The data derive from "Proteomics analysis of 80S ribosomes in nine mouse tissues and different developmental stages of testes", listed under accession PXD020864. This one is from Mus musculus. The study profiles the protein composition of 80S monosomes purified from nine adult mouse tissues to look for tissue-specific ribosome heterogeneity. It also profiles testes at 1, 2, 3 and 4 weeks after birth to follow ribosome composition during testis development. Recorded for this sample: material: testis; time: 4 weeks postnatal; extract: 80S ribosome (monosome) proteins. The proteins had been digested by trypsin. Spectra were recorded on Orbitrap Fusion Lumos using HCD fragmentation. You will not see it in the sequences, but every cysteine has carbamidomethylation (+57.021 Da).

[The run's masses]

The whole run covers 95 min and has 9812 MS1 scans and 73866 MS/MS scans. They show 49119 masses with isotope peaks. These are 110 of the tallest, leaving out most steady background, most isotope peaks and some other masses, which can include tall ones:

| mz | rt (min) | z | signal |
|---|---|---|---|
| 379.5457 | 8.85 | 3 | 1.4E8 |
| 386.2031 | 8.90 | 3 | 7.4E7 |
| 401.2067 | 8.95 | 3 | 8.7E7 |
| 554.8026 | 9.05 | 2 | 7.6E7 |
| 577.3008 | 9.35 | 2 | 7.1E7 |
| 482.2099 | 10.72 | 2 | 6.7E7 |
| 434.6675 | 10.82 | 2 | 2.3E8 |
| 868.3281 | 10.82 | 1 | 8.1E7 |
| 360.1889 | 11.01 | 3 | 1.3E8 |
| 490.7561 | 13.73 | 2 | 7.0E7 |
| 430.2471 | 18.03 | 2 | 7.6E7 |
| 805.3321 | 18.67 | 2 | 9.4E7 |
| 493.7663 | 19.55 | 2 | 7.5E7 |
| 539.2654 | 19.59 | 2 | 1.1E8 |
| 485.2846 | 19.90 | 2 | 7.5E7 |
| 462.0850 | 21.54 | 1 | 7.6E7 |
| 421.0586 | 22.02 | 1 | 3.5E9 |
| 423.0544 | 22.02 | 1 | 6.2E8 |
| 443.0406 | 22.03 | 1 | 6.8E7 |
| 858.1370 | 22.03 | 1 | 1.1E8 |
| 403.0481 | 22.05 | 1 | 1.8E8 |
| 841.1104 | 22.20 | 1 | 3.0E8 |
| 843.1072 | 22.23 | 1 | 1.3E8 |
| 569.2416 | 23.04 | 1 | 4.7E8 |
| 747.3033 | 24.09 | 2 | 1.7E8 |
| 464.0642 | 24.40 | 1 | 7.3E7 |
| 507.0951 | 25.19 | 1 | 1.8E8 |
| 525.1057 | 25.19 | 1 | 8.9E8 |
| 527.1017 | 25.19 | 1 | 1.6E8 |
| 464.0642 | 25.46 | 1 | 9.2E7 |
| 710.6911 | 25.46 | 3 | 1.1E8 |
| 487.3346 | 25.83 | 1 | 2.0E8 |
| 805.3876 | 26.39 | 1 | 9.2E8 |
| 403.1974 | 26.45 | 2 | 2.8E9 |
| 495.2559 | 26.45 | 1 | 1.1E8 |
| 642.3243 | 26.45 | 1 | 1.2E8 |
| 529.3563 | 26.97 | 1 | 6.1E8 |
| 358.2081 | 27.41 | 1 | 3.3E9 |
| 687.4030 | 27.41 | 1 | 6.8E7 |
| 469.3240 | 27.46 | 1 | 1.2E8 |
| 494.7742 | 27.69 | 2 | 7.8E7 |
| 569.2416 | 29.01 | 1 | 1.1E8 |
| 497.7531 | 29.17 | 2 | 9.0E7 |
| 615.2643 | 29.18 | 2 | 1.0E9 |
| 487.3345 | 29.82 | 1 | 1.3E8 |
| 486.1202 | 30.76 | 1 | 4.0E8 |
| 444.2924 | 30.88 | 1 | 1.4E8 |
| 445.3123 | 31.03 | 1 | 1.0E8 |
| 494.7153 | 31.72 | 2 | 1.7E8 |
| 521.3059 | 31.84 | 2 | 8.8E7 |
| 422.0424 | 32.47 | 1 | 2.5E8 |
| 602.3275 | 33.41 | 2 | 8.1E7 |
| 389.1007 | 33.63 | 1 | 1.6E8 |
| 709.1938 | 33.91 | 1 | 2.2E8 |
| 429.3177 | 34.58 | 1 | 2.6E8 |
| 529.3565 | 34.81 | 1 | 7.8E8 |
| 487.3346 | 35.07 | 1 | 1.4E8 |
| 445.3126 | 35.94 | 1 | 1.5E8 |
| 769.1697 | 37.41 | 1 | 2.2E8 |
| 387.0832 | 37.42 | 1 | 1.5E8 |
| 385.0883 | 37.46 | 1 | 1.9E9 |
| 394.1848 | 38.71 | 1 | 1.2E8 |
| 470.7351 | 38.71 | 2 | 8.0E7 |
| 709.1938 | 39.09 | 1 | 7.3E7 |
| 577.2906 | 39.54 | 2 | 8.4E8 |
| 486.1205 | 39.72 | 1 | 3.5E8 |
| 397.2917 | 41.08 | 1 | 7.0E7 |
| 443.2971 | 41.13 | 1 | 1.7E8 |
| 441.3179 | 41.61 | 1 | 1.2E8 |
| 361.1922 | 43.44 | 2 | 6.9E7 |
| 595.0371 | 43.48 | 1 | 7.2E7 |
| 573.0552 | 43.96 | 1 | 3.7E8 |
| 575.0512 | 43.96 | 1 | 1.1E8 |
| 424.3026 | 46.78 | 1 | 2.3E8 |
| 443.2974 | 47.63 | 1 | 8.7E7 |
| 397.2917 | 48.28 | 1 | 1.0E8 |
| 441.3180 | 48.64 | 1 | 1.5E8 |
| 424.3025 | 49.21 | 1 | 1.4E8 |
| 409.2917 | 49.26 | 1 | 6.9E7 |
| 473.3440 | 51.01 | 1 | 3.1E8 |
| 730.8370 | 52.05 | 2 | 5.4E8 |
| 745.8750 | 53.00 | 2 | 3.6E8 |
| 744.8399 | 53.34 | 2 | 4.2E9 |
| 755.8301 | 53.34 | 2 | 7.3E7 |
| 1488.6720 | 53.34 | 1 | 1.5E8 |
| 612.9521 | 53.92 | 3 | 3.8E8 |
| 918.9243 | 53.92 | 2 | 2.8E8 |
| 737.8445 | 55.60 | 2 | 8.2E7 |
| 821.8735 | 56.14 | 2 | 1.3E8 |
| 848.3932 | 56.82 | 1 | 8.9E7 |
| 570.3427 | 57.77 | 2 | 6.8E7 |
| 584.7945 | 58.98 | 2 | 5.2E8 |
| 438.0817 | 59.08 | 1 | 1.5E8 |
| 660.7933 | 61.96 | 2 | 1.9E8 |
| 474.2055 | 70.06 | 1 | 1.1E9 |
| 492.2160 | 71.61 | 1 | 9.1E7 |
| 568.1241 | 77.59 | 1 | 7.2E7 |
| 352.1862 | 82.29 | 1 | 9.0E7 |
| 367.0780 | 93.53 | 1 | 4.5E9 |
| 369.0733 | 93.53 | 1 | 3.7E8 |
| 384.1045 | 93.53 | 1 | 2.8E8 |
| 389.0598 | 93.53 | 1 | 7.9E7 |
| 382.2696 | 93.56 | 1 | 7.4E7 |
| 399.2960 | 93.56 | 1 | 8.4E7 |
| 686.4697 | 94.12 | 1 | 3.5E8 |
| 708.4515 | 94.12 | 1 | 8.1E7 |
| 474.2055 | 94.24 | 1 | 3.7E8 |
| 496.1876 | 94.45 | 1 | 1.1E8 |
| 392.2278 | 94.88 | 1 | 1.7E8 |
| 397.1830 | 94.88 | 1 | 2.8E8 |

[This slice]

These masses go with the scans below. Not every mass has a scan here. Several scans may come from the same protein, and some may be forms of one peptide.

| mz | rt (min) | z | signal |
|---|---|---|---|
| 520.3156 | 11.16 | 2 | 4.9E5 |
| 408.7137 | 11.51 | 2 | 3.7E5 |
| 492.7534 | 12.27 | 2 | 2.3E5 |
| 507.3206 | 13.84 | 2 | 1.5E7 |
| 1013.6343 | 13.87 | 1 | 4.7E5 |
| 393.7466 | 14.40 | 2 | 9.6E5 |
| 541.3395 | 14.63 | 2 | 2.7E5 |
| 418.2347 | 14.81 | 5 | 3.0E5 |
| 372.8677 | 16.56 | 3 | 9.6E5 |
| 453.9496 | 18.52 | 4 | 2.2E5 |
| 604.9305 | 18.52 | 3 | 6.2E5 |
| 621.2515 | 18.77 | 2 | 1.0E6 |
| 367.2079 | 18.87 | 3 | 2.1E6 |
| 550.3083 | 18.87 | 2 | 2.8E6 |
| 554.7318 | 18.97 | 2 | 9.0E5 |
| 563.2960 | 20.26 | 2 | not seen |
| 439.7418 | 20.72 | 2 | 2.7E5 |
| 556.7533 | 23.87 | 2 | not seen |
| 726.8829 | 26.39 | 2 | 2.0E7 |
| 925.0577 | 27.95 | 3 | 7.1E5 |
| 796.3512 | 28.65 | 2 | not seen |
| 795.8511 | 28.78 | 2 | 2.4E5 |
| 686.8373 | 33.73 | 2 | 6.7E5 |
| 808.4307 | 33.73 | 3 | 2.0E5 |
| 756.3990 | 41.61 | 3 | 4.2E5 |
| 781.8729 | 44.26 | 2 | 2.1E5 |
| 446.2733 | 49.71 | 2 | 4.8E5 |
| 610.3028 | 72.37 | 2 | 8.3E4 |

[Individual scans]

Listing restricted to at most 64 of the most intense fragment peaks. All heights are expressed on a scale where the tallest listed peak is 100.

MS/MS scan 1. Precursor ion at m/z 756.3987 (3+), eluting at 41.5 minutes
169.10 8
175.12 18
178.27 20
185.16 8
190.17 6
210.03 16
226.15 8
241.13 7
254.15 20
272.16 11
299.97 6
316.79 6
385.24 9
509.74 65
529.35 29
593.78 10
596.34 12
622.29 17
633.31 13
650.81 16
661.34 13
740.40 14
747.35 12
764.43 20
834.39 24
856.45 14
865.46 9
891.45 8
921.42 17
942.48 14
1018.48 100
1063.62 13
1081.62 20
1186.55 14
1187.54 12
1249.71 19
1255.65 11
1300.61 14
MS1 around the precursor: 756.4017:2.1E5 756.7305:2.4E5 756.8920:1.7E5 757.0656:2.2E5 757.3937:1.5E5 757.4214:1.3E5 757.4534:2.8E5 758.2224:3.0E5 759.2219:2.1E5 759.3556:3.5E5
Explained peaks: 169.10 (int PA), 175.12 (y1), 226.15 (int PK), 254.15 (b3-H2O), 272.16 (b3), 385.24 (b4), 509.74 (y9²⁺), 593.78 (y11²⁺), 596.34 (int PKPVSS), 633.31 (y5), 747.35 (y6), 834.39 (y7), 891.45 (y17²⁺), 921.42 (y8), 1018.48 (y9), 1063.62 (b11-H2O), 1081.62 (b11), 1186.55 (y11), 1249.71 (b13)
Possible sequences:
1. ASILTPKPVSSPAPSSNGQLCR (fairly high, 90%)

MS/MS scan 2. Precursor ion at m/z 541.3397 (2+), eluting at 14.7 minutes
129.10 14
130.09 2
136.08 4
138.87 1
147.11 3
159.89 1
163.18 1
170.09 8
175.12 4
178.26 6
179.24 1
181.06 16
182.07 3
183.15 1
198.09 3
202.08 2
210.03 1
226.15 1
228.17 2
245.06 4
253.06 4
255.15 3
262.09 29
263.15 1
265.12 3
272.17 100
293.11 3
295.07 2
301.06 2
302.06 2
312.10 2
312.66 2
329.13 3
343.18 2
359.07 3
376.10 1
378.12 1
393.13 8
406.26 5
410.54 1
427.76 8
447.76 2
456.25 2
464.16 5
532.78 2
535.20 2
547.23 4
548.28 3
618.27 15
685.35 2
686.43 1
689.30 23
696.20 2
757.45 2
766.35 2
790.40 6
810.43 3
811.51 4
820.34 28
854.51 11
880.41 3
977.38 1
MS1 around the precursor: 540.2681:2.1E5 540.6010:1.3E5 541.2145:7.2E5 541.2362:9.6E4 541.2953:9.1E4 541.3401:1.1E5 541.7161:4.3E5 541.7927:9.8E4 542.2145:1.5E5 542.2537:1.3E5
Explained peaks: 129.10 (y1-H2O), 130.09 (y1-NH3), 147.11 (y1), 228.17 (b2), 427.76 (y8²⁺), 686.43 (y6), 757.45 (y7), 854.51 (y8)
Possible sequences:
1. KVPAGPK(carb)TLK (very low, 35%)

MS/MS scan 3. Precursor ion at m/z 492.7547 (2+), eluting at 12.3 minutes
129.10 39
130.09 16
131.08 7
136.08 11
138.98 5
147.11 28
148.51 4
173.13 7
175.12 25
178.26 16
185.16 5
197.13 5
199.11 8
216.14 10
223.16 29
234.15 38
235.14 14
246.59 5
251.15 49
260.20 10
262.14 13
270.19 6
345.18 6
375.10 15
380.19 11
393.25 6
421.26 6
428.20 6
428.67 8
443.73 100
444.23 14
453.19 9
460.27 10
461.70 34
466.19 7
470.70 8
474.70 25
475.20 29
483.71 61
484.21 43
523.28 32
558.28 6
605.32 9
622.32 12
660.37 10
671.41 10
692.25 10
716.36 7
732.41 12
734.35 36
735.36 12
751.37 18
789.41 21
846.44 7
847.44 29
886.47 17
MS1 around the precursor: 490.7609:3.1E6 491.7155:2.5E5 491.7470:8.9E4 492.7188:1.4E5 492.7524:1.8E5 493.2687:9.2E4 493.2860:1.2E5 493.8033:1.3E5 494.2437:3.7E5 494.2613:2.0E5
Explained peaks: 129.10 (y1-H2O), 130.09 (y1-NH3), 147.11 (y1), 216.14 (y2-H2O), 223.16 (a2), 234.15 (y2), 251.15 (b2), 345.18 (y3-H2O), 380.19 (b3), 475.20 (y4-NH3), 605.32 (y5), 622.32 (b5), 716.36 (y6-H2O), 734.35 (y6), 751.37 (b6), 847.44 (y7)
Possible sequences:
1. HLEIEESK (high, 99%)

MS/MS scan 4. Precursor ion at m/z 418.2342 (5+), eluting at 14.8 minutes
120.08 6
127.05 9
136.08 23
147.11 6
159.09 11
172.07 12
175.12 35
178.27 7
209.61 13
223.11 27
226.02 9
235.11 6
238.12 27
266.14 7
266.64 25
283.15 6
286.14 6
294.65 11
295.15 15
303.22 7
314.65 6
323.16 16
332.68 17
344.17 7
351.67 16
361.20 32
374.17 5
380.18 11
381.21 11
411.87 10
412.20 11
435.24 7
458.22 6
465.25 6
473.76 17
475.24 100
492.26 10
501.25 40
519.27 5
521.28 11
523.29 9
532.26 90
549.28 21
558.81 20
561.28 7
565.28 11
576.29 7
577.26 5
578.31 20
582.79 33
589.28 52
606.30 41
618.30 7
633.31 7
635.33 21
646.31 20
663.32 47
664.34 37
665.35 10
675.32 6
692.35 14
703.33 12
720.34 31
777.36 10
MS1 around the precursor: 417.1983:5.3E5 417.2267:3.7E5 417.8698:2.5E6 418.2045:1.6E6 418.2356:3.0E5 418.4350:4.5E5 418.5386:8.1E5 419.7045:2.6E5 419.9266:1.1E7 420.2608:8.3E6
Explained peaks: 175.12 (y1), 283.15 (b5²⁺), 303.22 (y2), 332.68 (b6²⁺), 381.21 (b7²⁺), 473.76 (y8²⁺), 523.29 (y9²⁺), 558.81 (y10²⁺), 565.28 (b5)
Possible sequences:
1. RHEAAVPPLAVSSSRPEKR (fairly high, 90%)

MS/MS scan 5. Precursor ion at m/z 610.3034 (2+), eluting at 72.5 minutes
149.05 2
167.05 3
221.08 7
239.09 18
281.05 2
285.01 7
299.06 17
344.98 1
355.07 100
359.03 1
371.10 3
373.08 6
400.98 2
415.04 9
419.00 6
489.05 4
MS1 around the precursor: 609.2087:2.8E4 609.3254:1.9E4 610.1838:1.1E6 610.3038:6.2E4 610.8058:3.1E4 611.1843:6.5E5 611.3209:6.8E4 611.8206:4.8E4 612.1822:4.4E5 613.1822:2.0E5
Explained peaks: nothing assigned
Possible sequences:
1. VWDLFPEADK (very low, 35%)

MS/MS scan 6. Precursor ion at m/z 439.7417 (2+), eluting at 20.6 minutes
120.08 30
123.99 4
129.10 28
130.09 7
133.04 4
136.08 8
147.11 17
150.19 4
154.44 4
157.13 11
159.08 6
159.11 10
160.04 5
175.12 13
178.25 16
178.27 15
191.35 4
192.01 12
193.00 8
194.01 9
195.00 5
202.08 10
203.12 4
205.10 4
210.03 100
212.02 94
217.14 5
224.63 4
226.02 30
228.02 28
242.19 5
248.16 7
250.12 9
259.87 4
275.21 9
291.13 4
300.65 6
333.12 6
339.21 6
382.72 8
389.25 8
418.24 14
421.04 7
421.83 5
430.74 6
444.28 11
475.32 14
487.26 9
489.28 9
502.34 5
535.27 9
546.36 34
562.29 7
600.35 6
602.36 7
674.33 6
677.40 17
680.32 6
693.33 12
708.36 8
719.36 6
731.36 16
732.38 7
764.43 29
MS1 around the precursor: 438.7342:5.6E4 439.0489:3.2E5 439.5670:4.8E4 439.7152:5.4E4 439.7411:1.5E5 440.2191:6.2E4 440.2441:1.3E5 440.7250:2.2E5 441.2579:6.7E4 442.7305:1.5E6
Explained peaks: 129.10 (y1-H2O), 130.09 (y1-NH3), 147.11 (y1), 202.08 (b2), 275.21 (y2), 333.12 (b3), 339.21 (y6²⁺), 382.72 (y7²⁺), 430.74 (precursor-H2O²⁺), 475.32 (y4), 546.36 (y5), 677.40 (y6), 732.38 (b7), 764.43 (y7)
Possible sequences:
1. (carb)-ASMASLKK (fairly high, 85%)

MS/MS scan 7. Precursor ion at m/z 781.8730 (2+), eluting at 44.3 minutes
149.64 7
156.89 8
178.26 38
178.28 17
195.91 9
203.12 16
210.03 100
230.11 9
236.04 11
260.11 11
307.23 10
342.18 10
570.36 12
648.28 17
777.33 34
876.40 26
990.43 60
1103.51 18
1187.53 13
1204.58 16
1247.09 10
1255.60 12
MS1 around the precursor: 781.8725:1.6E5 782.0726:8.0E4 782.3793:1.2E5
Explained peaks: 203.12 (a2), 230.11 (int QT), 648.28 (y5), 777.33 (y6), 876.40 (y7), 990.43 (y8), 1103.51 (y9), 1187.53 (y10-NH3), 1204.58 (y10)
Possible sequences:
1. VMQTLNVEMNNNR (high, 99%)

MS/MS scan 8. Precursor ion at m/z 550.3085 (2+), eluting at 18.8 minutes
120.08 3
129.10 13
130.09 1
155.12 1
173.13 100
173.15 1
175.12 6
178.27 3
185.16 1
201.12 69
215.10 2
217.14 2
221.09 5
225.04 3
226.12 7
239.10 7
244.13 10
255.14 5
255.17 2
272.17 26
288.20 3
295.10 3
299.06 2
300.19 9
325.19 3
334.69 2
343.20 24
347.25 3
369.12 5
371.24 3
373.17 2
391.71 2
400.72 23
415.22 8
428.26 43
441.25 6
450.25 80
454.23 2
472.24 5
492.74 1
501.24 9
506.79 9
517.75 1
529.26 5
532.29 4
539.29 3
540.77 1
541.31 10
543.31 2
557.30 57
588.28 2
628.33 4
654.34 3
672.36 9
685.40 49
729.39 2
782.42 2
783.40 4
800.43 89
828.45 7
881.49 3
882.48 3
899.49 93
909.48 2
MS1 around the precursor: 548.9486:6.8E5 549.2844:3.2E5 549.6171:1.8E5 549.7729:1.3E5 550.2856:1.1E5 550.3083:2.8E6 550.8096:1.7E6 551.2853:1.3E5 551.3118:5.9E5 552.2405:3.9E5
Explained peaks: 173.13 (a2), 175.12 (y1), 201.12 (b2), 215.10 (int VD), 244.13 (int DK), 255.14 (y2-NH3), 272.17 (y2), 300.19 (b3), 334.69 (y6-NH3²⁺), 343.20 (y6²⁺), 371.24 (y3), 373.17 (int DKE), 391.71 (y7-H2O²⁺), 400.72 (y7²⁺), 415.22 (b4), 428.26 (y4), 441.25 (y8-H2O²⁺), 450.25 (y8²⁺), 472.24 (int VDKE), 506.79 (y9²⁺), 539.29 (y5-H2O), 541.31 (precursor-H2O²⁺), 543.31 (b5), 557.30 (y5), 654.34 (b6-H2O), 672.36 (b6), 685.40 (y6), 782.42 (y7-H2O), 783.40 (y7-NH3), 800.43 (y7), 828.45 (b8), 881.49 (y8-H2O), 882.48 (y8-NH3), 899.49 (y8)
Possible sequences:
1. SIVDKEGVPR (high, 99%)

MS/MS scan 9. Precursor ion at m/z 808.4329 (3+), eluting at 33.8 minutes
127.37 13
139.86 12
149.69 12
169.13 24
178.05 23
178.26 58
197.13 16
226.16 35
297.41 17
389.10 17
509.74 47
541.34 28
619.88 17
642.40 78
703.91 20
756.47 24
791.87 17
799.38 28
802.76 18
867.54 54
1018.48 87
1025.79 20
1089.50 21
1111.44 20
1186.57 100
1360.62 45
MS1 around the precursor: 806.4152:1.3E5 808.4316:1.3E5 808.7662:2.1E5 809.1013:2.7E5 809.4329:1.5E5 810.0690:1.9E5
Relative to scan 1, this peptide measures about 156.10 Da heavier. Recurring here: scan 1's y9, y9²⁺ and y11. Moved by the same mass: that scan's b4 to 541.34 (b5 here).
Explained peaks: 169.13 (int PV-CO), 197.13 (int PV), 226.16 (int PK), 509.74 (y9²⁺), 541.34 (b5), 642.40 (b6), 802.76 (precursor-NH3³⁺), 867.54 (b8), 1018.48 (y9), 1089.50 (y10), 1186.57 (y11), 1360.62 (y13)
Possible sequences:
1. RASILTPKPVSSPAPSSNGQLCR (fairly high, 90%)

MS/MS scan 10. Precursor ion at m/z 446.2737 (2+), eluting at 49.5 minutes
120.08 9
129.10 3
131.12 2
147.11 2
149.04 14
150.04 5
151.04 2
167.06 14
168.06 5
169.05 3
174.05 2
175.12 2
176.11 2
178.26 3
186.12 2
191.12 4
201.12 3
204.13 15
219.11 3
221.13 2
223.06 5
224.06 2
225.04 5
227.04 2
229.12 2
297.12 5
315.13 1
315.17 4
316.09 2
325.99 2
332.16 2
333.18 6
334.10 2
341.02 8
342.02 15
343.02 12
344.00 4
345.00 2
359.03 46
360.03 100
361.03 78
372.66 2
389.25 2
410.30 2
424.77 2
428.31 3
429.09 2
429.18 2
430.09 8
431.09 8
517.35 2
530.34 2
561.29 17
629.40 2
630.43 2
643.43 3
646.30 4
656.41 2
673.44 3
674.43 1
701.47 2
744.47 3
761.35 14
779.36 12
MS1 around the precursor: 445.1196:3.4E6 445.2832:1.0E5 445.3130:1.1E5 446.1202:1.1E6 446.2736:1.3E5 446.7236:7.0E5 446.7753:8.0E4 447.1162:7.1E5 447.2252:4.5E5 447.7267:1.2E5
Explained peaks: 120.08 (Imm-F), 175.12 (y1), 389.25 (y3), 517.35 (y4), 630.43 (y5), 701.47 (y6)
Possible sequences:
1. (carb)-FALKTLR (very low, 15%)
2. FALK(carb)TLR (very low, 10%)
Positional isomers that this scan does not fully resolve.

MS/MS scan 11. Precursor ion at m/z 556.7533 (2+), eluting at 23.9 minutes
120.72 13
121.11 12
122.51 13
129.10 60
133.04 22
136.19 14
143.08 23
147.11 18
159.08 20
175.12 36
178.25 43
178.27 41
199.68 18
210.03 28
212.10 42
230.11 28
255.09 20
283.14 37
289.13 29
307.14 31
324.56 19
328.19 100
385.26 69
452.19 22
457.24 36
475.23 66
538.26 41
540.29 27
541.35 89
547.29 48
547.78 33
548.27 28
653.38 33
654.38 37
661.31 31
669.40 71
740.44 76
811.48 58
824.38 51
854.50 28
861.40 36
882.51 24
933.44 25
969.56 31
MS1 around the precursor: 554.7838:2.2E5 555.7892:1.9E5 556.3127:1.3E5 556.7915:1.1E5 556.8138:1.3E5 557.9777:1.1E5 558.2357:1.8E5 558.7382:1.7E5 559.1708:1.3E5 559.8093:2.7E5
Explained peaks: 129.10 (y1-H2O), 133.04 (a1), 147.11 (y1), 289.13 (b2), 307.14 (y2), 452.19 (b3), 475.23 (y4), 661.31 (y5), 824.38 (y6)
Possible sequences:
1. CKYWPACK (high, 99%)
Probably mixed in: AASAAAQGVPLR, 2+, precursor 556.31. Ions: 143.08 (b2), 175.12 (y1), 230.11 (b3), 385.26 (y3), 669.40 (y6), 740.44 (y7), 811.48 (y8), 882.51 (y9)

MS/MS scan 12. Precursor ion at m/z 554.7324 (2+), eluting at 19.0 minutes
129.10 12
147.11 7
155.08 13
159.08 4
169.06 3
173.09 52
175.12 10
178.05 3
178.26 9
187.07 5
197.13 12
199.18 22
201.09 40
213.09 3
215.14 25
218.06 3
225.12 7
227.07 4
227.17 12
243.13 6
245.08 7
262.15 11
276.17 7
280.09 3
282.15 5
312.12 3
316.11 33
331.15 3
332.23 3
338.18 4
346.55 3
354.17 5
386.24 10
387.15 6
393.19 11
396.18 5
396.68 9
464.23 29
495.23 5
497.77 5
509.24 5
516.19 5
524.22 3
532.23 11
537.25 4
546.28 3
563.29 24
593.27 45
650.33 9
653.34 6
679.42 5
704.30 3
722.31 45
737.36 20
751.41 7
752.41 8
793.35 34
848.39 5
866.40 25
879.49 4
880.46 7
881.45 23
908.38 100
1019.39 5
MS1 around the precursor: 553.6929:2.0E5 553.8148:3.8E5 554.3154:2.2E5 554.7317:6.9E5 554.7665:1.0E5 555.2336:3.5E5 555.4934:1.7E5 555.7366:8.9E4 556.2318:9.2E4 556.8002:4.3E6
Explained peaks: 159.08 (int DA-CO), 173.09 (a2), 175.12 (y1), 187.07 (int DA), 201.09 (b2), 227.07 (int ED-H2O), 245.08 (int ED), 262.15 (y2), 316.11 (b3), 387.15 (b4), 393.19 (y3), 464.23 (y4), 516.19 (b5), 593.27 (y5), 704.30 (y6-H2O), 722.31 (y6), 793.35 (y7), 908.38 (y8)
Possible sequences:
1. AEDAEEAMSR (high, 99%)
Probably mixed in: EIESSPQYR, 2+, precursor 554.77. Ions: 243.13 (b2), 338.18 (y2), 563.29 (y4), 650.33 (y5), 737.36 (y6), 866.40 (y7)

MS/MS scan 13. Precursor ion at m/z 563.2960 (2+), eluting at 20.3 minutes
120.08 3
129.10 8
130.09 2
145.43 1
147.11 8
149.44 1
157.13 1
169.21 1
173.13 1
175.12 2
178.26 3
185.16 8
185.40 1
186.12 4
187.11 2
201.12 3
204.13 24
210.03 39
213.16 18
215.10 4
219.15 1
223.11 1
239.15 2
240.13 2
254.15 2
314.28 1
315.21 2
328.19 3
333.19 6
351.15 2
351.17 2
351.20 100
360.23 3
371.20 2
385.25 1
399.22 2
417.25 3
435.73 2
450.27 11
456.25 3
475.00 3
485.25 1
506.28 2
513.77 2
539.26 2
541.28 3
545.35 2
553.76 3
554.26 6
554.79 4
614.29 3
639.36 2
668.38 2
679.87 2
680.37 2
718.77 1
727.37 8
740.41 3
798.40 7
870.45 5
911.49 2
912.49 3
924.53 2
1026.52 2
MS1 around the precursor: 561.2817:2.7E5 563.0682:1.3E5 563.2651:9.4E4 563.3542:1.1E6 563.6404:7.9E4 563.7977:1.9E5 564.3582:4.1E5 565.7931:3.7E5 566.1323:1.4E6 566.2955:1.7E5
Explained peaks: 129.10 (y1-H2O), 130.09 (y1-NH3), 147.11 (y1), 187.11 (a2), 215.10 (b2), 328.19 (b3), 371.20 (y3), 399.22 (b4), 456.25 (y8²⁺), 485.25 (y4), 513.77 (y9²⁺), 554.79 (precursor-NH3²⁺), 614.29 (y5), 727.37 (y6), 798.40 (y7), 911.49 (y8), 1026.52 (y9)
Possible sequences:
1. VDLALENHSK (high, 99%)

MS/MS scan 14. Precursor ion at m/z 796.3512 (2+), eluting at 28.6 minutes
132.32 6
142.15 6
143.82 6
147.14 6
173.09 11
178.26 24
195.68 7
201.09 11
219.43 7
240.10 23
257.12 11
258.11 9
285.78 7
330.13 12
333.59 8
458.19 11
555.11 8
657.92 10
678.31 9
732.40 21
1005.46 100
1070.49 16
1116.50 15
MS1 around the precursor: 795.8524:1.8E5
Explained peaks: 173.09 (a2), 201.09 (b2), 240.10 (int EQ-H2O), 257.12 (int QQ), 258.11 (int EQ), 330.13 (b3), 458.19 (b4), 678.31 (y6), 1005.46 (y9)
Possible sequences:
1. AEEQQPTEEDVGMK at M+1 (fairly high, 90%)

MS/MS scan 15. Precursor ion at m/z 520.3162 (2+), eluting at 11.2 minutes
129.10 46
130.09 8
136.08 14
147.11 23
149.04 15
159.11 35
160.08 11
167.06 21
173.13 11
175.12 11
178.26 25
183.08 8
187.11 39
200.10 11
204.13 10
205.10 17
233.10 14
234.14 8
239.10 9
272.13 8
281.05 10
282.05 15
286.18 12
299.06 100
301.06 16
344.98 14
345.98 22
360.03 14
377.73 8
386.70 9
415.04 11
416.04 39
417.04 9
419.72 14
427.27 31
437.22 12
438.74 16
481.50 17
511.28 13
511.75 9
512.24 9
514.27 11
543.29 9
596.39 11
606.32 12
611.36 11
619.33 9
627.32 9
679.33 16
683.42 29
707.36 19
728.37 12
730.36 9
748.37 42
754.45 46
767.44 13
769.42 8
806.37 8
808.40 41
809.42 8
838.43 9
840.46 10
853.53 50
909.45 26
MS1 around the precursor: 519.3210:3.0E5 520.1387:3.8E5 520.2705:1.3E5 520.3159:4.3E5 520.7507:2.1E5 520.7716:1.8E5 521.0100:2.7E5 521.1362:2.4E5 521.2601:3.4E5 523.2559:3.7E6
Explained peaks: 129.10 (y1-H2O), 130.09 (y1-NH3), 147.11 (y1), 159.11 (a2), 187.11 (b2), 286.18 (b3), 377.73 (y7²⁺), 427.27 (y8²⁺), 596.39 (y5), 683.42 (y6), 754.45 (y7), 853.53 (y8)
Possible sequences:
1. SVVASPRPVK (high, 99%)

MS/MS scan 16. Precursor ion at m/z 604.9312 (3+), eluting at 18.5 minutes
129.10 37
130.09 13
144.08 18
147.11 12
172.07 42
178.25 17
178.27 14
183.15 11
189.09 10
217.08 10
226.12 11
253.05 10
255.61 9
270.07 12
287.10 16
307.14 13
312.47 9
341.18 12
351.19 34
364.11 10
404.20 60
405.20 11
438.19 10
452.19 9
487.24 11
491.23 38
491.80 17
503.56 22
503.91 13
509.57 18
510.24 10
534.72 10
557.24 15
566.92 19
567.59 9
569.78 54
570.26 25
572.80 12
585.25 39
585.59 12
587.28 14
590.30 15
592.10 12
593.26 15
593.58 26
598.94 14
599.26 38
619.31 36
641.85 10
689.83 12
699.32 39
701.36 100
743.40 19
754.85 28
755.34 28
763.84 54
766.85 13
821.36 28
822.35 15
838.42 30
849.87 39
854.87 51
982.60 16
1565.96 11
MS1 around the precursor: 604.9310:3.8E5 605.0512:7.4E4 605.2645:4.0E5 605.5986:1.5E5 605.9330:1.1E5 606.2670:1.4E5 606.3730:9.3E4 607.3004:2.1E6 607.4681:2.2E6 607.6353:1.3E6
Explained peaks: 129.10 (y1-H2O), 130.09 (y1-NH3), 144.08 (a2), 147.11 (y1), 172.07 (b2), 270.07 (b3-NH3), 287.10 (b3), 307.14 (y2), 351.19 (y6²⁺), 404.20 (y3), 491.23 (y4), 509.57 (y12³⁺), 569.78 (y9²⁺), 587.28 (y5-NH3), 598.94 (precursor-H2O³⁺), 599.26 (precursor-NH3³⁺), 619.31 (y10²⁺), 699.32 (y11²⁺), 701.36 (y6), 754.85 (y12-H2O²⁺), 755.34 (y12-NH3²⁺), 763.84 (y12²⁺), 821.36 (y13²⁺), 838.42 (y7), 849.87 (y14²⁺)
Possible sequences:
1. NGDECVYHHPISPCK (high, 99%)

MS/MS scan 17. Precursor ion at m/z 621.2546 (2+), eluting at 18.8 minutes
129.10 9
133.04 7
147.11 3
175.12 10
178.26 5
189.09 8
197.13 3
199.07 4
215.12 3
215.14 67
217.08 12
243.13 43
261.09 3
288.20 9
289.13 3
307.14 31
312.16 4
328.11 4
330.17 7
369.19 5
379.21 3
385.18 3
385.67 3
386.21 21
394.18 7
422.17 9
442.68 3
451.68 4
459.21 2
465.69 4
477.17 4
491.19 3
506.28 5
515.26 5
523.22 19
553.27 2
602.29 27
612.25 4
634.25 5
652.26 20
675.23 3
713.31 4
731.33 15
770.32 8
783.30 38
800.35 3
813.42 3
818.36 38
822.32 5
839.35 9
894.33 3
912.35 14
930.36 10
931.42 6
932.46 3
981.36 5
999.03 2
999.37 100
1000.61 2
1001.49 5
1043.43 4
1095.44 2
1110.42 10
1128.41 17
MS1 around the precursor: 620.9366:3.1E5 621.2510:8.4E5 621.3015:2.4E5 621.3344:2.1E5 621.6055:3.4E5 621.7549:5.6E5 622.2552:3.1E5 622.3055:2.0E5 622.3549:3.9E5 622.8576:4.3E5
Explained peaks: 129.10 (y1-H2O), 133.04 (Imm-C(cam)), 147.11 (y1), 189.09 (int ES-CO), 199.07 (int ES-H2O), 215.14 (a2), 217.08 (int ES), 243.13 (b2), 261.09 (int EM), 289.13 (y2-H2O), 307.14 (y2), 312.16 (b3-H2O), 330.17 (b3), 422.17 (y3), 459.21 (b4), 477.17 (int ESEM), 491.19 (y8-H2O²⁺), 523.22 (y4), 612.25 (precursor-H2O²⁺), 634.25 (y5-H2O), 652.26 (y5), 783.30 (y6), 894.33 (y7-H2O), 912.35 (y7), 981.36 (y8-H2O), 999.37 (y8), 1128.41 (y9)
Possible sequences:
1. LESEMETDCK (high, 99%)

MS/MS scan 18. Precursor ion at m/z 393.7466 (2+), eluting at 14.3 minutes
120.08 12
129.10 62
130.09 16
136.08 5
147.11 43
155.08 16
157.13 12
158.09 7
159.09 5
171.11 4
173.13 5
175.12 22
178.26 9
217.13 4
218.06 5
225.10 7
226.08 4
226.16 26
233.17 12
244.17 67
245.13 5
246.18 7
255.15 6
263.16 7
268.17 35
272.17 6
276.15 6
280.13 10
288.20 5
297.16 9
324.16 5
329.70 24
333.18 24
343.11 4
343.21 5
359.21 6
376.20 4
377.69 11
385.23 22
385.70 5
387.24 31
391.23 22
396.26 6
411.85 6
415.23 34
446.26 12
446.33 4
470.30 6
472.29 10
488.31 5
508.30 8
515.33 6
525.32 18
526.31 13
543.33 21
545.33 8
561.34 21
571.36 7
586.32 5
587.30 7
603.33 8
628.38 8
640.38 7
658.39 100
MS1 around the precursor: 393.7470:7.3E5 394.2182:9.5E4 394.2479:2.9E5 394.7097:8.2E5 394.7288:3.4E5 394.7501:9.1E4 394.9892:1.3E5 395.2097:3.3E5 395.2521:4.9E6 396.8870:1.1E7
Explained peaks: 120.08 (Imm-F), 129.10 (y1-H2O), 130.09 (y1-NH3), 147.11 (y1), 155.08 (int PG), 171.11 (int GI), 217.13 (int FP-CO), 226.16 (b2), 244.17 (y2), 245.13 (int FP), 263.16 (b5-H2O²⁺), 268.17 (int PGI), 329.70 (y6²⁺), 391.23 (y3), 396.26 (b4), 415.23 (int PGIF), 515.33 (a5), 525.32 (b5-H2O), 526.31 (b5-NH3), 543.33 (b5), 561.34 (y5), 640.38 (b6), 658.39 (y6)
Possible sequences:
1. KPGIFPK (high, 98%)

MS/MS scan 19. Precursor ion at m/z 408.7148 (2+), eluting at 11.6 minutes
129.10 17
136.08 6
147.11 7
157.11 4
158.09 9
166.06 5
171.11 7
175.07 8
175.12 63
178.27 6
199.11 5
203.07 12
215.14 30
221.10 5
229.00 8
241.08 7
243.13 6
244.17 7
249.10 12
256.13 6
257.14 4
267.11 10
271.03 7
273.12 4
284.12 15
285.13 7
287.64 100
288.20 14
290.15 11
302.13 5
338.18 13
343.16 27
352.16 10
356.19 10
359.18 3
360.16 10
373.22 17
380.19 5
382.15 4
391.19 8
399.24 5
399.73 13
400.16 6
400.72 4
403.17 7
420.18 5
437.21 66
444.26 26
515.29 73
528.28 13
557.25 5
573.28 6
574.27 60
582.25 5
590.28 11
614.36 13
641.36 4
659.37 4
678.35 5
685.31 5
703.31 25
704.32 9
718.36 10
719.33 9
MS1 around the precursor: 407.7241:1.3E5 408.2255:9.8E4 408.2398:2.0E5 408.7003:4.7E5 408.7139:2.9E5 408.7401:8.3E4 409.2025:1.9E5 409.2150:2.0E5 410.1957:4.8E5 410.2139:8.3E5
Explained peaks: 157.11 (y1-H2O), 158.09 (y1-NH3), 175.07 (a2), 175.12 (y1), 203.07 (b2), 284.12 (b3-H2O), 302.13 (b3), 356.19 (y3-NH3), 373.22 (y3), 444.26 (y4), 515.29 (y5), 614.36 (y6)
Possible sequences:
1. DSVAAPTR (high, 98%)

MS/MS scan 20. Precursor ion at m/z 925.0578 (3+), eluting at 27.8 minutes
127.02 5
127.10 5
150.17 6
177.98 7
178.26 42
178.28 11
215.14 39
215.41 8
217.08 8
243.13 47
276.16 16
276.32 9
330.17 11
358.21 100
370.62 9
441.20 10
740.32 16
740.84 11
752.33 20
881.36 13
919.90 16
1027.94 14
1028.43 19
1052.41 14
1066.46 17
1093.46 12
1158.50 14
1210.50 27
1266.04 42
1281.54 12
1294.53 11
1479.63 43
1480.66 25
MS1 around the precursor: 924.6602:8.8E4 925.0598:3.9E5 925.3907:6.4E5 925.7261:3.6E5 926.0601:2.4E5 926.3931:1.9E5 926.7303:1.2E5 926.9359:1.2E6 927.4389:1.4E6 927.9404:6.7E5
Explained peaks: 215.14 (a2), 217.08 (int ES), 243.13 (b2), 276.16 (y2), 330.17 (b3), 441.20 (b4-H2O), 740.32 (y14²⁺), 752.33 (y6), 881.36 (y7), 919.90 (y17²⁺), 1027.94 (y19²⁺), 1210.50 (y11), 1281.54 (y12), 1294.53 (b11), 1479.63 (y14)
Possible sequences:
1. LESEMETDCKAPTAGSGQECSTQEK (fairly high, 90%)

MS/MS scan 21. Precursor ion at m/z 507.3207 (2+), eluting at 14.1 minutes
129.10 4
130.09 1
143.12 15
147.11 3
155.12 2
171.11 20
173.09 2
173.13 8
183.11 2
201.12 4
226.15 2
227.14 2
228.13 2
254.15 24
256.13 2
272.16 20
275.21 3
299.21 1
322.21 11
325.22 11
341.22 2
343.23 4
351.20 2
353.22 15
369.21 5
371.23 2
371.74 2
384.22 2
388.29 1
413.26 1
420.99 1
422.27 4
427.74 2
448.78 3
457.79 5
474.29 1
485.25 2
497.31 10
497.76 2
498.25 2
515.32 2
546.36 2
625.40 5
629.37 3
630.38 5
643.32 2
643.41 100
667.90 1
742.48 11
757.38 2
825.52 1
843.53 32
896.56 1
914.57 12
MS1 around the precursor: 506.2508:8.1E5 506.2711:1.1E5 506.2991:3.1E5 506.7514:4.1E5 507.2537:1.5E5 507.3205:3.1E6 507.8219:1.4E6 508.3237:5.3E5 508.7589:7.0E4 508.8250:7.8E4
Explained peaks: 129.10 (y1-H2O), 130.09 (y1-NH3), 143.12 (a2), 147.11 (y1), 171.11 (b2), 173.09 (int AT), 173.13 (int TV-CO), 183.11 (int TV-H2O), 201.12 (int TV), 254.15 (b3-H2O), 256.13 (int PGT), 272.16 (b3), 275.21 (y2), 322.21 (y6²⁺), 343.23 (a4), 353.22 (b4-H2O), 369.21 (int ATVP), 371.23 (b4), 371.74 (y7²⁺), 388.29 (y3), 413.26 (y8-H2O²⁺), 422.27 (y8²⁺), 448.78 (y9-H2O²⁺), 457.79 (y9²⁺), 497.31 (int PGTLK), 546.36 (y5), 625.40 (y6-H2O), 643.41 (y6), 742.48 (y7), 825.52 (y8-H2O), 843.53 (y8), 896.56 (y9-H2O), 914.57 (y9)
Possible sequences:
1. VATVPGTLKK (high, 99%)

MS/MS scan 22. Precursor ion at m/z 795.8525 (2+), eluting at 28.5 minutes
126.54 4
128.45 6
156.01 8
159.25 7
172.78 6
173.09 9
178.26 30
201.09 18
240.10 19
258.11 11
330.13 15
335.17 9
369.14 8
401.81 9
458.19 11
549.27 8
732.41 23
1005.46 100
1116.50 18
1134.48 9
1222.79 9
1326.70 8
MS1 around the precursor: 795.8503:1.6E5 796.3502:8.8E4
Explained peaks: 173.09 (a2), 201.09 (b2), 240.10 (int EQ-H2O), 258.11 (int EQ), 330.13 (b3), 335.17 (y3), 458.19 (b4), 549.27 (y5), 1005.46 (y9), 1116.50 (y10-NH3)
Possible sequences:
1. AEEQQPTEEDVGMK (fairly high, 90%)

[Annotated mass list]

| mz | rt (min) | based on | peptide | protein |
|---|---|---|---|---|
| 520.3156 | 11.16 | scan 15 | SVVASPRPVK | Shcbp1l |
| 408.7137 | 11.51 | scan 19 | DSVAAPTR | Shcbp1l |
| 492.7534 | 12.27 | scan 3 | HLEIEESK | Fam170a |
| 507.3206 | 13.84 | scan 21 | VATVPGTLKK | Rpl7 |
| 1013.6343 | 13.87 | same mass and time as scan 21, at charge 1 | VATVPGTLKK | Rpl7 |
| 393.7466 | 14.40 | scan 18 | KPGIFPK | Larp7 |
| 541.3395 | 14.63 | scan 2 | KVPAGPK(carb)TLK (only a guess) | Rpl7, if the peptide is right |
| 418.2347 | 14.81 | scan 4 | RHEAAVPPLAVSSSRPEKR | Zc3h14 |
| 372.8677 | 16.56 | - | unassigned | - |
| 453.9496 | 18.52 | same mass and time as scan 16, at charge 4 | NGDECVYHHPISPCK | Zc3h14 |
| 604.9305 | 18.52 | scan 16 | NGDECVYHHPISPCK | Zc3h14 |
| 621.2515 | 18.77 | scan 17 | LESEMETDCK | Larp7 |
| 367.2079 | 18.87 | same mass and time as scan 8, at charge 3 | SIVDKEGVPR | Eif3c |
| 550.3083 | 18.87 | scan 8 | SIVDKEGVPR | Eif3c |
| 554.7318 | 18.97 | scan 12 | AEDAEEAMSR | Shcbp1l |
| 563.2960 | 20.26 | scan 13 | VDLALENHSK | Nop53 |
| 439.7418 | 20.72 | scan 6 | (carb)-ASMASLKK | Larp7 |
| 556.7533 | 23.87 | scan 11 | CKYWPACK | Zc3h14 |
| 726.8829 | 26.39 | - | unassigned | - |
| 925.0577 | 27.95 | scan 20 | LESEMETDCKAPTAGSGQECSTQEK | Larp7 |
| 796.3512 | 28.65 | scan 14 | AEEQQPTEEDVGMK at M+1 | Fam170a |
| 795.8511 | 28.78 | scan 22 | AEEQQPTEEDVGMK | Fam170a |
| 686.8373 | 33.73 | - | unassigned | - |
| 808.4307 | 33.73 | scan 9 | RASILTPKPVSSPAPSSNGQLCR | Zc3h14 |
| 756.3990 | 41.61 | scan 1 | ASILTPKPVSSPAPSSNGQLCR | Zc3h14 |
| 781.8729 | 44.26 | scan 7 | VMQTLNVEMNNNR | Shcbp1l |
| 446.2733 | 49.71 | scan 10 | (carb)-FALKTLR (only a guess) | Rpl7, if the peptide is right |
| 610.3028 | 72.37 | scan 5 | VWDLFPEADK (only a guess) | Eif3c, if the peptide is right |

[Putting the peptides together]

- Scans 1, 4, 9, 11 and 16: 5 peptides of Zinc finger CCCH domain-containing protein 14 (Zc3h14, Q8BJ05). These scans cover residues 109-127, 601-623 and 660-682 of its 735 residues.
- Scans 3, 14 and 22: 2 peptides of Protein FAM170A (Fam170a, Q66LM6). These scans cover residues 9-16 and 291-304 of its 333 residues.
- Scans 6, 17, 18 and 20: 4 peptides of La-related protein 7 (Larp7, Q05CL8). These scans cover residues 190-196, 393-400 and 407-431 of its 570 residues.
- Scans 7, 12, 15 and 19: 4 peptides of Testicular spindle-associated protein SHCBP1L (Shcbp1l, Q3TTP0). These scans cover residues 31-38, 46-55, 122-131 and 613-625 of its 639 residues.